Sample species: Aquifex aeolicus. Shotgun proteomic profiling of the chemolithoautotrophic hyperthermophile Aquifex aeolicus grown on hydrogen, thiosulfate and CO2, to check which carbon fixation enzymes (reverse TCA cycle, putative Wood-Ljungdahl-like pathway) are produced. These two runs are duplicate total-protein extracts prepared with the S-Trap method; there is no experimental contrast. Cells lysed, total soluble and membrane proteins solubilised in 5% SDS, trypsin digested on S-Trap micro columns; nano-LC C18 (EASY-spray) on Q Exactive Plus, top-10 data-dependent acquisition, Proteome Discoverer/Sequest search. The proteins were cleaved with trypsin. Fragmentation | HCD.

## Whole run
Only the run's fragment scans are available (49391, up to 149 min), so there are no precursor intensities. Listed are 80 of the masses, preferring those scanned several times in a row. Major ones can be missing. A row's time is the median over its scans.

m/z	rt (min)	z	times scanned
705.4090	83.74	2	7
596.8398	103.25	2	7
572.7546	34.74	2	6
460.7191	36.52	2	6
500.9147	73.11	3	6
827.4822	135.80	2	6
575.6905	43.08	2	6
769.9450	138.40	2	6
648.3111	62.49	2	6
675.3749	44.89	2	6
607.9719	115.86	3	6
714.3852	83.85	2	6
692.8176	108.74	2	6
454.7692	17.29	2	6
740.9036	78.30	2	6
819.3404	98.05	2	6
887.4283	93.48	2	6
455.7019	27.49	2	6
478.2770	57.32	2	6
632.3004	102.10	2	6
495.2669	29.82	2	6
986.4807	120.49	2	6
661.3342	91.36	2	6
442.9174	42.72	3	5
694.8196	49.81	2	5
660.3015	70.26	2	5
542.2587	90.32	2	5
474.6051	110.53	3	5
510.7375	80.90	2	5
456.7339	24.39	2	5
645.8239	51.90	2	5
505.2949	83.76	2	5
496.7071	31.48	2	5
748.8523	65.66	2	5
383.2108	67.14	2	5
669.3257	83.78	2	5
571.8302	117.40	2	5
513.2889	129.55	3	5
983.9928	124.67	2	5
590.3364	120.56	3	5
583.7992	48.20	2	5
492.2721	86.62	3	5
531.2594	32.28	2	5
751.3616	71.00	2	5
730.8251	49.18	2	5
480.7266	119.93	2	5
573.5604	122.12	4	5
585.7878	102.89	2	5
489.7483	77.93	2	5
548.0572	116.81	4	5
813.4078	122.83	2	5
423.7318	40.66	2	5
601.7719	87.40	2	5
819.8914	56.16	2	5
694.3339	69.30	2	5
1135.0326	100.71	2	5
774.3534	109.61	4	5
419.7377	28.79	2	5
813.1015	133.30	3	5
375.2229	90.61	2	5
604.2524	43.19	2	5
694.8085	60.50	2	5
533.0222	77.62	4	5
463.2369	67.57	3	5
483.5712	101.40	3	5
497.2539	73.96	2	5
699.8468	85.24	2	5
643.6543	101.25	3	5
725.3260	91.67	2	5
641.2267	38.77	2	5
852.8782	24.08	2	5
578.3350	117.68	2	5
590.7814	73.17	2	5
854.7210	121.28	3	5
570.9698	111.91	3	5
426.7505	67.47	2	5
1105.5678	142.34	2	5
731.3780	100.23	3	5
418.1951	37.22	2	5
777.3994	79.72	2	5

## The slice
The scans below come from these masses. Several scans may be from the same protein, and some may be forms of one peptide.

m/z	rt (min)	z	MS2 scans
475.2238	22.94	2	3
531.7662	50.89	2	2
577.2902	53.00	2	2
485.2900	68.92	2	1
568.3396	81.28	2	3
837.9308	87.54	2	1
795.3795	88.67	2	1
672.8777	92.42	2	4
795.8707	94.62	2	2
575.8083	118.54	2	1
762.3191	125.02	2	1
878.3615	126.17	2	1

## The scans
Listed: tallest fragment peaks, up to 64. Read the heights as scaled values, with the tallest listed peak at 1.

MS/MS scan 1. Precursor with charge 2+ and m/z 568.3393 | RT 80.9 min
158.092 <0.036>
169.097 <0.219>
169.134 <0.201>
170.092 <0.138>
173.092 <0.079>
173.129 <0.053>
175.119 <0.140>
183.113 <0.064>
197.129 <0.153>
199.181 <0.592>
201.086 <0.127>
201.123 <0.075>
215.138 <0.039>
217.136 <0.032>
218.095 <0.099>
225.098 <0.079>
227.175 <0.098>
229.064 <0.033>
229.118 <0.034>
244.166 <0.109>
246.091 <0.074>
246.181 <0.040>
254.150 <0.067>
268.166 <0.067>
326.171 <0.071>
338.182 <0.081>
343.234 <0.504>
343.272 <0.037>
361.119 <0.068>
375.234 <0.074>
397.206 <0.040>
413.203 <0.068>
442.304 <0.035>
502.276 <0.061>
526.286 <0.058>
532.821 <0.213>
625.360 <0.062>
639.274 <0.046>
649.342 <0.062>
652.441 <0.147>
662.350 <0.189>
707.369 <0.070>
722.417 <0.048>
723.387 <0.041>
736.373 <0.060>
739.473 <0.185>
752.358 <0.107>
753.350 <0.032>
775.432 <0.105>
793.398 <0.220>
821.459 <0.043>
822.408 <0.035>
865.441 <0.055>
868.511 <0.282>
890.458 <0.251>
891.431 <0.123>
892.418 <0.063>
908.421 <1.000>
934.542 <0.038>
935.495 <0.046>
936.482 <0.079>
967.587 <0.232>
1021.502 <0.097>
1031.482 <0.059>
Interpretation: APVESPLVPVK
Confidence: very high
Source protein: Uncharacterized protein aq_1436 (aq_1436, O67427)
Peak assignments:
- b2, 169.097
- y2, 246.181
- b3, 268.166
- int(PVE), 326.171
- y3, 343.234
- b4, 397.206
- int(PVES), 413.203
- y4, 442.304
- y10 2+, 532.821
- y6, 652.441
- y7, 739.473
- b8-H2O, 775.432
- y8, 868.511
- y9, 967.587

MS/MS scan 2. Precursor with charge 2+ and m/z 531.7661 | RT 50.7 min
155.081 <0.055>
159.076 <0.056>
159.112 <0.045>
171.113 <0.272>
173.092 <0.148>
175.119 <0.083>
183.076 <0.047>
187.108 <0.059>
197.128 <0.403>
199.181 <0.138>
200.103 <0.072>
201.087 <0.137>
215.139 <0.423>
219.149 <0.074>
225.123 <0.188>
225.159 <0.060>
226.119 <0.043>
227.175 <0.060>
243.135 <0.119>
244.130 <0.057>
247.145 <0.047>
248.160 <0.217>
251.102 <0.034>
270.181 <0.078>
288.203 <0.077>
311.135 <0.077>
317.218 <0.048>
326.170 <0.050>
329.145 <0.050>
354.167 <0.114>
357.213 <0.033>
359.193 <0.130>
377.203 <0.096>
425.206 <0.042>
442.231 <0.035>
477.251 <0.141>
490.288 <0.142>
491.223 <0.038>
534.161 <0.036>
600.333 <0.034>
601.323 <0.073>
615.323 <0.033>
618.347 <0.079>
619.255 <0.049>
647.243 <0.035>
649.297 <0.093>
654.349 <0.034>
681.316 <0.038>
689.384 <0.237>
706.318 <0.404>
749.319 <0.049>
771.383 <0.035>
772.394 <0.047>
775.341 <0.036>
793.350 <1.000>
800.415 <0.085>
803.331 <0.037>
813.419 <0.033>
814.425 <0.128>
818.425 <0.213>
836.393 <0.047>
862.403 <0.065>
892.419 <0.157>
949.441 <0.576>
Interpretation: IGVSGGDC[Carbamidomethyl]GIK
Confidence: very high
Source protein: Uncharacterized protein aq_1436 (aq_1436, O67427)
Peak assignments:
- b2, 171.113
- int(GVS-H2O), 226.119
- int(GVS), 244.130
- b3, 270.181
- y3, 317.218
- b4, 357.213
- y4, 477.251
- y6, 649.297
- y7, 706.318
- y8-H2O, 775.341
- y8, 793.350
- b9, 803.331
- y9, 892.419
- y10, 949.441

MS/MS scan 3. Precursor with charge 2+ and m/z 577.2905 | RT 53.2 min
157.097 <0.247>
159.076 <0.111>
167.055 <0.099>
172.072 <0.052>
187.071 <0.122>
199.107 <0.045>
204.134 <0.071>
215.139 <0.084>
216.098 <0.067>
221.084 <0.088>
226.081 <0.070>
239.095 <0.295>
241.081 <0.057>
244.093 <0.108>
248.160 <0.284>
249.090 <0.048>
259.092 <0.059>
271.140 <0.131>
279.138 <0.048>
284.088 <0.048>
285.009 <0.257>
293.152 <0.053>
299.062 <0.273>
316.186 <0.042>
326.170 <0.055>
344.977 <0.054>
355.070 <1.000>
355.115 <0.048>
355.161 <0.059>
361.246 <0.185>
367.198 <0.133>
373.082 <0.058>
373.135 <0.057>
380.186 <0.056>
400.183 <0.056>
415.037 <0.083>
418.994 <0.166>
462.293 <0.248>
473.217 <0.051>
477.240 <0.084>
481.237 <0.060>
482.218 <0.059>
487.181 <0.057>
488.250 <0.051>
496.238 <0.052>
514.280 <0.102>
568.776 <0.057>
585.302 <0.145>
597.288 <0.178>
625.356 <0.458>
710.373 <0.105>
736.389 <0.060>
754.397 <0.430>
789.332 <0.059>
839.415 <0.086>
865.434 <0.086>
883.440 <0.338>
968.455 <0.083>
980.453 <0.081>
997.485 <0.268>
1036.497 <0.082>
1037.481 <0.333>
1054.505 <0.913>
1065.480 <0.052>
Interpretation: VGNEEYTLTK
Confidence: very high
Source protein: Uncharacterized protein aq_1436 (aq_1436, O67427)
Peak assignments:
- b2, 157.097
- int(GN), 172.072
- int(TL), 215.139
- int(NE-CO), 216.098
- int(NE-H2O), 226.081
- int(EE-H2O), 241.081
- int(NE), 244.093
- y2, 248.160
- int(EE), 259.092
- b3, 271.140
- int(TLT), 316.186
- y3, 361.246
- int(NEE), 373.135
- b4, 400.183
- y4, 462.293
- precursor-NH3 2+, 568.776
- y5, 625.356
- y6-H2O, 736.389
- y6, 754.397
- y7-H2O, 865.434
- y7, 883.440
- y8-NH3, 980.453
- y8, 997.485
- y9-H2O, 1036.497
- y9-NH3, 1037.481
- y9, 1054.505
Further peaks fit a co-eluting peptide: GEEEITEYGK (2+), giving b2 187.071, y2 204.134, y3 367.198, y4 496.238, y5 597.288, y6 710.373, y7 839.415, y8 968.455

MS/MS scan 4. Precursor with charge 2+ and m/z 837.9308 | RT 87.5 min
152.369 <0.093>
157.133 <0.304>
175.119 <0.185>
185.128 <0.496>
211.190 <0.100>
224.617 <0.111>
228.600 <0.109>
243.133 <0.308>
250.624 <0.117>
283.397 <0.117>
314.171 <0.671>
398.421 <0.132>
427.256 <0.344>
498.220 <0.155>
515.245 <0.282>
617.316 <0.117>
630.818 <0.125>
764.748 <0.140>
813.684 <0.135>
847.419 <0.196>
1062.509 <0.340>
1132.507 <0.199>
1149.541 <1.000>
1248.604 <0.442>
Interpretation: ALELVSSQTENENLK
Confidence: very high
Source protein: Fimbrial assembly protein PilC2 (pilC2, O67317)
Peak assignments:
- a2, 157.133
- b2, 185.128
- int(LE), 243.133
- b3, 314.171
- b4, 427.256
- y5, 617.316
- y7, 847.419
- y9, 1062.509
- y10-NH3, 1132.507
- y10, 1149.541
- y11, 1248.604

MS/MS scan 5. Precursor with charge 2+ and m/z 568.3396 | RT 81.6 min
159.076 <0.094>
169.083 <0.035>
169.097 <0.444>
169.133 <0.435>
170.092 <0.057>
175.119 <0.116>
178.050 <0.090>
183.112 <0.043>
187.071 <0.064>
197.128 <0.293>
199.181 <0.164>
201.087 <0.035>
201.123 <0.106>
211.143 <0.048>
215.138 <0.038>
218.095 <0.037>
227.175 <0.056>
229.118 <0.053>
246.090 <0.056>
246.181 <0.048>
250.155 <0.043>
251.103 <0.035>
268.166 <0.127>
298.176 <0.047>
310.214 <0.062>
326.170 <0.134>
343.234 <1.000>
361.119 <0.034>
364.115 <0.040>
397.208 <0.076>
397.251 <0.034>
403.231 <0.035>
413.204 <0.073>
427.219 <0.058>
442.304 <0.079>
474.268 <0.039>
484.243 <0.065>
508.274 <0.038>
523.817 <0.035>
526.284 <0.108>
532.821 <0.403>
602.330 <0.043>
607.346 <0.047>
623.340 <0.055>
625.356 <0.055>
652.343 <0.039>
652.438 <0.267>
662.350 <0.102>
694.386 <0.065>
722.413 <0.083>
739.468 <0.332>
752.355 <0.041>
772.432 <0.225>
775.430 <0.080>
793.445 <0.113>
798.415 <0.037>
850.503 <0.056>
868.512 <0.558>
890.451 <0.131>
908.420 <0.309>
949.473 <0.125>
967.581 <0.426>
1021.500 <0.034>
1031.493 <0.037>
Same precursor as scan 1. Shared peaks include that scan's y2, y3, y4, y6, y7, y8, y9 and y10 2+.
Interpretation: APVESPLVPVK
Confidence: very high
Source protein: Uncharacterized protein aq_1436 (aq_1436, O67427)
Peak assignments:
- b2, 169.097
- int(PV-CO), 169.133
- int(PV), 197.128
- int(VE-CO), 201.123
- int(PL), 211.143
- int(VE), 229.118
- y2, 246.181
- b3-H2O, 250.155
- b3, 268.166
- int(SPL), 298.176
- int(PLV), 310.214
- int(PVE), 326.170
- y3, 343.234
- b4, 397.208
- int(PVES), 413.204
- int(ESPL), 427.219
- y4, 442.304
- b5, 484.243
- y10-H2O 2+, 523.817
- y10 2+, 532.821
- int(PVESPL), 623.340
- y6, 652.438
- y7, 739.468
- b8-H2O, 775.430
- b8, 793.445
- y8-H2O, 850.503
- y8, 868.512
- y9, 967.581

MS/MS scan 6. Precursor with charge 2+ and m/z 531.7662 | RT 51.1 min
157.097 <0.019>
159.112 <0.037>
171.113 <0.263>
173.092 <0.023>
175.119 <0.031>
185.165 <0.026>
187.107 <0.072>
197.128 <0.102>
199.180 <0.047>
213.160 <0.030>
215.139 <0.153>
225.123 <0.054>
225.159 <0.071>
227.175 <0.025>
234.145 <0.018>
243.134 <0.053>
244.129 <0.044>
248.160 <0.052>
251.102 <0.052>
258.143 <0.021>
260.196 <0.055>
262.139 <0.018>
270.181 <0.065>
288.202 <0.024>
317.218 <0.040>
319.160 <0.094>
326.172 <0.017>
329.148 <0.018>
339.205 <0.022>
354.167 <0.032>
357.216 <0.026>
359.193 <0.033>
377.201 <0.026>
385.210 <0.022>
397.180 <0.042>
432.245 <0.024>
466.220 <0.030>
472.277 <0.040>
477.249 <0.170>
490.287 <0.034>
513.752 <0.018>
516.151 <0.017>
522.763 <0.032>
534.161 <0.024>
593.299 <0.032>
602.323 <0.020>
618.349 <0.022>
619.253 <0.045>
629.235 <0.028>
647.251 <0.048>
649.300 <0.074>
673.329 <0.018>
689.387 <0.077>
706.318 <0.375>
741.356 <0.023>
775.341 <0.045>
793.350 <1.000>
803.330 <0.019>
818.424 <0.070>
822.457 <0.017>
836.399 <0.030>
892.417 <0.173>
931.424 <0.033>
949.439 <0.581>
Same precursor as scan 2 and at about the same time. Shared peaks include scan 2's b9, y3, y4, y6, y7, y8, y9 and y10.
Interpretation: IGVSGGDC[Carbamidomethyl]GIK
Confidence: very high
Source protein: Uncharacterized protein aq_1436 (aq_1436, O67427)
Peak assignments:
- int(GV), 157.097
- int(VS-CO), 159.112
- b2, 171.113
- int(VS), 187.107
- int(GVS), 244.129
- y2, 260.196
- b3, 270.181
- y3, 317.218
- b4-H2O, 339.205
- b4, 357.216
- y8 2+, 397.180
- y10-H2O 2+, 466.220
- y4, 477.249
- precursor-H2O 2+, 522.763
- y6, 649.300
- y7, 706.318
- y8-H2O, 775.341
- y8, 793.350
- b9, 803.330
- y9, 892.417
- y10-H2O, 931.424
- y10, 949.439

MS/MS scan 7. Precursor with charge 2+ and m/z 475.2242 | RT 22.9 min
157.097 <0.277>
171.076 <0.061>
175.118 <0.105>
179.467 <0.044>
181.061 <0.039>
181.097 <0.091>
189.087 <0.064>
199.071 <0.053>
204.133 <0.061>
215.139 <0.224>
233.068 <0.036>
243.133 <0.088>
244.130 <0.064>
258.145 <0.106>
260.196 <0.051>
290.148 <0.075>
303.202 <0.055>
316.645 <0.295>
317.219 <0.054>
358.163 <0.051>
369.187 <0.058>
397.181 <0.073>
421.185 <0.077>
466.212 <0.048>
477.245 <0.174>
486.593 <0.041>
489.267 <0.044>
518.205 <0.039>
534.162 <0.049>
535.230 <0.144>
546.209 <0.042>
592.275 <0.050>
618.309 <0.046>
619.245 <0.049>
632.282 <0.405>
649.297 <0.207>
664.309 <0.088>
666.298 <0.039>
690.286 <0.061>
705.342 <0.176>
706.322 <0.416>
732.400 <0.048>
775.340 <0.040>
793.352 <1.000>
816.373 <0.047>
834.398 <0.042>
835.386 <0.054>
Compared with scan 2, the neutral mass is about 113.08 Da lighter. The peaks in common include scan 2's y3, y4, y6, y7 and y8. Shifted by that mass: that scan's b3 to 157.097 (b2 here), b4 to 244.130 (b3 here).
Interpretation: GVSGGDC[Carbamidomethyl]GIK
Confidence: very high
Source protein: Uncharacterized protein aq_1436 (aq_1436, O67427)
Peak assignments:
- b2, 157.097
- b3, 244.130
- y2, 260.196
- y3, 317.219
- y8 2+, 397.181
- precursor-H2O 2+, 466.212
- y4, 477.245
- y5, 592.275
- y6, 649.297
- y7, 706.322
- y8-H2O, 775.340
- y8, 793.352

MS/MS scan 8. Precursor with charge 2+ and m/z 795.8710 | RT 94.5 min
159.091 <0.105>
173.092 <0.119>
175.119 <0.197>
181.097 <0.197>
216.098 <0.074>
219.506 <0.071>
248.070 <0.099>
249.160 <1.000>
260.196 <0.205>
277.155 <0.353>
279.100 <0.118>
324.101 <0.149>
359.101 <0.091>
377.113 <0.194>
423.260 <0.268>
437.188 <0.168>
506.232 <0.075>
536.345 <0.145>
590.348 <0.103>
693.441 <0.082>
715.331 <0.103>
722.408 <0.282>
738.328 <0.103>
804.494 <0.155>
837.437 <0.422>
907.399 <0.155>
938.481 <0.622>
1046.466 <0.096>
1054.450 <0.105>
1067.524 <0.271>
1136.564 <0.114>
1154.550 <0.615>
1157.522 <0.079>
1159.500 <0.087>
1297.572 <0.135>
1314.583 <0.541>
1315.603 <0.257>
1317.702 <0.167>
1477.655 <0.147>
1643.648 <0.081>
Interpretation: IYC[Carbamidomethyl]SETN[Deamidated]GELYLK
Confidence: very high
Source protein: Uncharacterized protein aq_1436 (aq_1436, O67427)
Peak assignments:
- int(C[Carbamidomethyl]S), 248.070
- a2, 249.160
- y2, 260.196
- b2, 277.155
- int(YC[Carbamidomethyl]), 324.101
- int(C[Carbamidomethyl]SE-H2O), 359.101
- int(C[Carbamidomethyl]SE), 377.113
- y3, 423.260
- b3, 437.188
- y4, 536.345
- y6, 722.408
- y7, 837.437
- y8, 938.481
- y9, 1067.524
- y10, 1154.550
- y11-NH3, 1297.572
- y11, 1314.583
- y12, 1477.655

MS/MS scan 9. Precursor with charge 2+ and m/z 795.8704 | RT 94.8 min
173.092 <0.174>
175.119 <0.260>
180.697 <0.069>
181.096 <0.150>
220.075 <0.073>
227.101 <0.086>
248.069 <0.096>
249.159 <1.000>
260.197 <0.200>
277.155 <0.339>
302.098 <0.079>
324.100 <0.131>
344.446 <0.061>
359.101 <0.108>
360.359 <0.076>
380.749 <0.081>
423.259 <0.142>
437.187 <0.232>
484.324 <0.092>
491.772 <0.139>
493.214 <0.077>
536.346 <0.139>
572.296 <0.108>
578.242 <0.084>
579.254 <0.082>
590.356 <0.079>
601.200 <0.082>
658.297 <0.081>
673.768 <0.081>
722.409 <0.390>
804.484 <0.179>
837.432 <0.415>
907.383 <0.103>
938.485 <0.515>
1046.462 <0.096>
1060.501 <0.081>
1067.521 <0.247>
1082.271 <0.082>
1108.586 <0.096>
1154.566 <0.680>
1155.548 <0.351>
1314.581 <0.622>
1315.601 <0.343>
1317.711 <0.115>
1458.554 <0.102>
Same precursor as scan 8 and at about the same time. Shared peaks include scan 8's y3, y4, y6, y7, y8, y9, y10 and y11.
Interpretation: IYC[Carbamidomethyl]SETN[Deamidated]GELYLK
Confidence: very high
Source protein: Uncharacterized protein aq_1436 (aq_1436, O67427)
Peak assignments:
- int(C[Carbamidomethyl]S-CO), 220.075
- int(C[Carbamidomethyl]S), 248.069
- a2, 249.159
- y2, 260.197
- b2, 277.155
- int(N[Deamidated]GE), 302.098
- int(YC[Carbamidomethyl]), 324.100
- y3, 423.259
- b3, 437.187
- y4, 536.346
- y6, 722.409
- y7, 837.432
- y8, 938.485
- y9, 1067.521
- y10, 1154.566
- y11, 1314.581

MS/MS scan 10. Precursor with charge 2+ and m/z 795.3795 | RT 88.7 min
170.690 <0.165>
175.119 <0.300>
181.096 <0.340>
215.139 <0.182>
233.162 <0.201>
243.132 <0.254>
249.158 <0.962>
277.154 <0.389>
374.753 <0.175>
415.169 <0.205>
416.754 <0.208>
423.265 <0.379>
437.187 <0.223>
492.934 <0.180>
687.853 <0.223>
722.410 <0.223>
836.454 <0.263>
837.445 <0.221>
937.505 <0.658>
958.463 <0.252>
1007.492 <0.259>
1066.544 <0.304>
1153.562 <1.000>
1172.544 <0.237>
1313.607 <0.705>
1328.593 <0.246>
Relative to scan 9, the neutral mass is about 0.98 Da lighter. The peaks in common include scan 9's b2, b3, y3 and y6. Shifted by that mass: that scan's y7 to 836.454, y8 to 937.505, y9 to 1066.544, y10 to 1153.562, y11 to 1313.607.
Interpretation: IYC[Carbamidomethyl]SETNGELYLK
Confidence: very high
Source protein: Uncharacterized protein aq_1436 (aq_1436, O67427)
Peak assignments:
- a2, 249.158
- b2, 277.154
- y3, 423.265
- b3, 437.187
- y6, 722.410
- y7, 836.454
- y8, 937.505
- y9, 1066.544
- y10, 1153.562
- y11, 1313.607

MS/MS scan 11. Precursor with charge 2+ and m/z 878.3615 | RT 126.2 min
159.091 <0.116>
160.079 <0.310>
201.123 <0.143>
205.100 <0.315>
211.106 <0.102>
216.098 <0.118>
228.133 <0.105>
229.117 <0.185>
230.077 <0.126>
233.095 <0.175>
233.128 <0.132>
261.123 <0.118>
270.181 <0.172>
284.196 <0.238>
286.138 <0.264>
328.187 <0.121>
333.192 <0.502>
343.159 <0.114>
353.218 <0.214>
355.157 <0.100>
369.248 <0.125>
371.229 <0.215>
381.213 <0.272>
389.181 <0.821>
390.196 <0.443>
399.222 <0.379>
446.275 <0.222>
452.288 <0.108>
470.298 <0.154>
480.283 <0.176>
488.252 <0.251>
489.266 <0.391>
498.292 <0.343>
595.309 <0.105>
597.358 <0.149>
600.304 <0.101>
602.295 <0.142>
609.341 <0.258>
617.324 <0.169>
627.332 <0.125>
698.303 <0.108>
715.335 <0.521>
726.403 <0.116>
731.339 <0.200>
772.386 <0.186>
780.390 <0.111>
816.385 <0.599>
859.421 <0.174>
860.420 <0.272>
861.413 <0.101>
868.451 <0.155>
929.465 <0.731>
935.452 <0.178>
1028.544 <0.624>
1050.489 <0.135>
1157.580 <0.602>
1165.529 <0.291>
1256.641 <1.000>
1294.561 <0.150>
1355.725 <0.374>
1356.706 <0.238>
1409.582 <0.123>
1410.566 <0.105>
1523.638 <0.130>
Interpretation: MTNDEDDYYYIWK
Confidence: very high
Source protein: Uncharacterized protein aq_1436 (aq_1436, O67427)
Peak assignments:
- immonium W, 159.091
- a2, 205.100
- b2, 233.095
- y2, 333.192
- y3, 446.275
- y4, 609.341
- y6, 935.452
- y7, 1050.489
- y8, 1165.529
- y9, 1294.561
- y10, 1409.582
- y11, 1523.638
Further peaks fit a co-eluting peptide: EVGLVVEVITPEQEGR (2+), giving b2 229.117, b3 286.138, b4 399.222, b5 498.292, b6 597.358, y6 715.335, b7 726.403, y7 816.385, y8 929.465, y10 1157.580, y11 1256.641

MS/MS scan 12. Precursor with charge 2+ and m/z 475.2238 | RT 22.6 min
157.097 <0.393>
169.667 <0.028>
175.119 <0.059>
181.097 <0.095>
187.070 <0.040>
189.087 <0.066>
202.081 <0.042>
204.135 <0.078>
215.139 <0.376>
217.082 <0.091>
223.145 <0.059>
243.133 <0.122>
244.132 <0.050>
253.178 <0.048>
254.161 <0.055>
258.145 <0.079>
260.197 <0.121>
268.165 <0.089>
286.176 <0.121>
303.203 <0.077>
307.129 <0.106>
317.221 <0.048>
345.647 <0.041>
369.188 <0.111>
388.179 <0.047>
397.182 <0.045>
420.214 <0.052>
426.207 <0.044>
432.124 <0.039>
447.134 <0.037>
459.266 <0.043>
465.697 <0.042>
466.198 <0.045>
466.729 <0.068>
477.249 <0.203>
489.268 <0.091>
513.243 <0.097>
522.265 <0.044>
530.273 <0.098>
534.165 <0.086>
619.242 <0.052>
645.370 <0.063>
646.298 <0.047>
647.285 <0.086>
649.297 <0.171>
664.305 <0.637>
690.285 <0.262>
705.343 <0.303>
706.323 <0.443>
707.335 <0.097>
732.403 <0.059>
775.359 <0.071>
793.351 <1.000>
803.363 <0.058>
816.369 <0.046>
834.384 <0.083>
The same precursor as scan 7 and at about the same time. Recurring here: scan 7's b3, y2, y3, y4, y6, y7, y8 and y8 2+.
Interpretation: GVSGGDC[Carbamidomethyl]GIK
Confidence: very high
Source protein: Uncharacterized protein aq_1436 (aq_1436, O67427)
Peak assignments:
- b2, 157.097
- int(SGG), 202.081
- b3, 244.132
- y2, 260.197
- y3, 317.221
- y8 2+, 397.182
- y4, 477.249
- y6, 649.297
- y7, 706.323
- y8, 793.351

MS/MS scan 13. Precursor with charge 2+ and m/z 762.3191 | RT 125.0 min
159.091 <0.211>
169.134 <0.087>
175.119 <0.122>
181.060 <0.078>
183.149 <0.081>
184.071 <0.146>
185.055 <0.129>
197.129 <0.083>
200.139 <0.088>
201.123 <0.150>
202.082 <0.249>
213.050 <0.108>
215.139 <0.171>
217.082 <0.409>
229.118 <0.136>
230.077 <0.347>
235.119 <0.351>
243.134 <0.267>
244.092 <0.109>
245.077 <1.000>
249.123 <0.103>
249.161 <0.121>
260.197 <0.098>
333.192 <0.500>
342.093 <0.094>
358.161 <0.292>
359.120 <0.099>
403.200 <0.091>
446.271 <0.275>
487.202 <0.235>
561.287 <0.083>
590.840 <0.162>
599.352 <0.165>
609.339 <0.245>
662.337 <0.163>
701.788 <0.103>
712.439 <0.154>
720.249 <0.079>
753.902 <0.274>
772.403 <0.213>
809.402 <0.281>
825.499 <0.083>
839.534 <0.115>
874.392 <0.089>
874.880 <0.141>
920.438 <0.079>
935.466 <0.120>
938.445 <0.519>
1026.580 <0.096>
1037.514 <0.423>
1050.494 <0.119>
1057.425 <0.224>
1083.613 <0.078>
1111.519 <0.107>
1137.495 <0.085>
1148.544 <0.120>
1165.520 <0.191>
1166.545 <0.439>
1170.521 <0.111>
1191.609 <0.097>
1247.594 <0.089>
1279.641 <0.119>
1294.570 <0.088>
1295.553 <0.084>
Relative to scan 11, this peptide measures about 232.08 Da lighter. Recurring here: scan 11's y2, y3, y4, y6, y7, y8 and y9.
Interpretation: NDEDDYYYIWK
Confidence: very high
Source protein: Uncharacterized protein aq_1436 (aq_1436, O67427)
Peak assignments:
- immonium W, 159.091
- a2, 202.082
- b2-NH3, 213.050
- b2, 230.077
- y2, 333.192
- b3-NH3, 342.093
- b3, 359.120
- y3, 446.271
- y4, 609.339
- y5, 772.403
- y6, 935.466
- y7, 1050.494
- y8, 1165.520
- y9, 1294.570

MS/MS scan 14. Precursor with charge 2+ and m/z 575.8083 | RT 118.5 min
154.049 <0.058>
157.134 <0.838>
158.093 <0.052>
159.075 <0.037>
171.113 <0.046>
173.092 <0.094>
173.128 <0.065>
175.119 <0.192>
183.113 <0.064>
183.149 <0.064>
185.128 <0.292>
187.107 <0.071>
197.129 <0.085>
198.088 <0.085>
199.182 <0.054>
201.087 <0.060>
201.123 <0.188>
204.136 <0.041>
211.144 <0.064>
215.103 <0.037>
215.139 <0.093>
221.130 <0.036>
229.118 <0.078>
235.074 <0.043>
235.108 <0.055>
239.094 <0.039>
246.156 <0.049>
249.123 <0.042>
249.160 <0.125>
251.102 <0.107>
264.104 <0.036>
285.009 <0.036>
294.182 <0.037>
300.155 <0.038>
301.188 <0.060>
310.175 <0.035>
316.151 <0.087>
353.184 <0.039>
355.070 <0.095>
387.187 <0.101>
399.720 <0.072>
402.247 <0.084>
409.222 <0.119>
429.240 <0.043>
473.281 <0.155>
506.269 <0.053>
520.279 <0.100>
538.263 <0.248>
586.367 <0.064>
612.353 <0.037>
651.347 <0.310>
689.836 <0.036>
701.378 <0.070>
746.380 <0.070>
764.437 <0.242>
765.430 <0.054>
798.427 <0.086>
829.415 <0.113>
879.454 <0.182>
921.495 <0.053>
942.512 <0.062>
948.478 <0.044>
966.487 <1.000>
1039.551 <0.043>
Interpretation: AISDLIEYAR
Confidence: very high
Source protein: Uncharacterized protein aq_1436 (aq_1436, O67427)
Peak assignments:
- a2, 157.134
- y1-NH3, 158.093
- int(IS-CO), 173.128
- y1, 175.119
- int(IS-H2O), 183.113
- b2, 185.128
- int(IS), 201.123
- int(DL), 229.118
- int(YA), 235.108
- y2, 246.156
- int(ISD), 316.151
- b4, 387.187
- y3, 409.222
- y4, 538.263
- y5, 651.347
- y6, 764.437
- y7, 879.454
- y8-H2O, 948.478
- y8, 966.487

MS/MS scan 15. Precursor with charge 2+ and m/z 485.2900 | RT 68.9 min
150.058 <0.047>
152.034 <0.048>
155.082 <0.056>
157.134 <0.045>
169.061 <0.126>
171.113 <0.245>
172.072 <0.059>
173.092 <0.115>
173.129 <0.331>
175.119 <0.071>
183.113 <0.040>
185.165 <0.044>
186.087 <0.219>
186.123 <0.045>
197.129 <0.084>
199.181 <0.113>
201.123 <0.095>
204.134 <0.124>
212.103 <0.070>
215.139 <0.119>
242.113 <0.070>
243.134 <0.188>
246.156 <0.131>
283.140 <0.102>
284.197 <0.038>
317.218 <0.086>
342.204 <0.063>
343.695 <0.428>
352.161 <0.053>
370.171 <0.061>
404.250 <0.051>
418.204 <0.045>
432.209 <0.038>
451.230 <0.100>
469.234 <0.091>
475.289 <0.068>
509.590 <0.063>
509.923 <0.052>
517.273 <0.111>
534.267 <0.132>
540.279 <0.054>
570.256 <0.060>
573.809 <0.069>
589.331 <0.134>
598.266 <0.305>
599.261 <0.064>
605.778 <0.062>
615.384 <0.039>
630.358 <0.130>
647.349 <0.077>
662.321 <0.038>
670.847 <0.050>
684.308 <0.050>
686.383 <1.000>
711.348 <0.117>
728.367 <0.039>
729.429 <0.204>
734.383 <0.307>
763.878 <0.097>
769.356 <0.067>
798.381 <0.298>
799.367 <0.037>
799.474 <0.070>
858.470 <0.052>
Interpretation: GIIPNASVAK
Confidence: very high
Source protein: Uncharacterized protein aq_1436 (aq_1436, O67427)
Peak assignments:
- b2, 171.113
- y2-NH3, 201.123
- int(PNA), 283.140
- b3, 284.197
- y3, 317.218
- y7 2+, 343.695
- int(PNAS), 370.171
- y4, 404.250
- y5, 475.289
- int(PNASVA), 540.279
- y6, 589.331
- y7, 686.383
- y8, 799.474

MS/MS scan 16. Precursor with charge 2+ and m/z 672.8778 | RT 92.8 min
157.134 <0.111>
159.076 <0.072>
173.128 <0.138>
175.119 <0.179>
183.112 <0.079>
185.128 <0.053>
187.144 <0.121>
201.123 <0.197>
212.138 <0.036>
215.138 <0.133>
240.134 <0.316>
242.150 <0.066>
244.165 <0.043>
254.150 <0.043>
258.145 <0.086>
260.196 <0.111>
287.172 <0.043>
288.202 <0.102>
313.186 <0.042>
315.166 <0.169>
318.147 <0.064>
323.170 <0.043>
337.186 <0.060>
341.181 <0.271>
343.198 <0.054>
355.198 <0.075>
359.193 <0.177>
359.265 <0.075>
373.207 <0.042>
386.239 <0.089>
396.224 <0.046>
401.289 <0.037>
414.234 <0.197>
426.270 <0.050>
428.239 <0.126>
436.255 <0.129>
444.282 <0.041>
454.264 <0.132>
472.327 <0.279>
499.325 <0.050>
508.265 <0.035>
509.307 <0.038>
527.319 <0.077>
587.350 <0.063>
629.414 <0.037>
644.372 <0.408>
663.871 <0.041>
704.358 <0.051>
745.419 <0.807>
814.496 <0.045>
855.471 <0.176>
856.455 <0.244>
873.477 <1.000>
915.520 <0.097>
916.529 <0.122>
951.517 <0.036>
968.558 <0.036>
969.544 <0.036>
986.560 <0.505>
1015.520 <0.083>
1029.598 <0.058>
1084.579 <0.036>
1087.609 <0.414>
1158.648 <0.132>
Interpretation: GTVTLQTGDAIIR
Confidence: very high
Source protein: Uncharacterized protein aq_1436 (aq_1436, O67427)
Peak assignments:
- int(AI-CO), 157.134
- b2, 159.076
- int(TV-CO), 173.128
- y1, 175.119
- int(TV-H2O), 183.112
- int(AI), 185.128
- int(TL-CO), 187.144
- int(TV), 201.123
- int(TL), 215.138
- b3-H2O, 240.134
- int(LQ), 242.150
- b3, 258.145
- y2, 288.202
- b4-H2O, 341.181
- int(TLQ), 343.198
- b4, 359.193
- y3, 401.289
- y8-H2O 2+, 428.239
- b5-H2O, 454.264
- y4, 472.327
- y5, 587.350
- y6, 644.372
- precursor-H2O 2+, 663.871
- y7, 745.419
- y8-H2O, 855.471
- y8-NH3, 856.455
- y8, 873.477
- y9-H2O, 968.558
- y9-NH3, 969.544
- y9, 986.560
- y10, 1087.609

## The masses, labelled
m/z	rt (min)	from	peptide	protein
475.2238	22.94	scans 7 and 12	GVSGGDC[Carbamidomethyl]GIK	aq_1436
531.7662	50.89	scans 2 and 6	IGVSGGDC[Carbamidomethyl]GIK	aq_1436
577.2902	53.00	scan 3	VGNEEYTLTK	aq_1436
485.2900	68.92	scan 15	GIIPNASVAK	aq_1436
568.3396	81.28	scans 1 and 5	APVESPLVPVK	aq_1436
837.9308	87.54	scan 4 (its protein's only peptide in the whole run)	ALELVSSQTENENLK	pilC2 (rests on one peptide)
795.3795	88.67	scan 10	IYC[Carbamidomethyl]SETNGELYLK	aq_1436
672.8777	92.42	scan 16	GTVTLQTGDAIIR	aq_1436
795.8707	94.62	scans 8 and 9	IYC[Carbamidomethyl]SETN[Deamidated]GELYLK	aq_1436
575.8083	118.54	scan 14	AISDLIEYAR	aq_1436
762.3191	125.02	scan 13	NDEDDYYYIWK	aq_1436
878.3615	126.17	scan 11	MTNDEDDYYYIWK	aq_1436

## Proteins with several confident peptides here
- Scans 1, 2, 3, 5, 6, 7, 8, 9, 10, 11, 12, 13, 14, 15 and 16: 10 peptides of Uncharacterized protein aq_1436 (aq_1436, O67427). These scans cover residues 40-49, 127-139, 152-172, 180-192, 199-211, 220-230 and 261-270 of its 276 residues.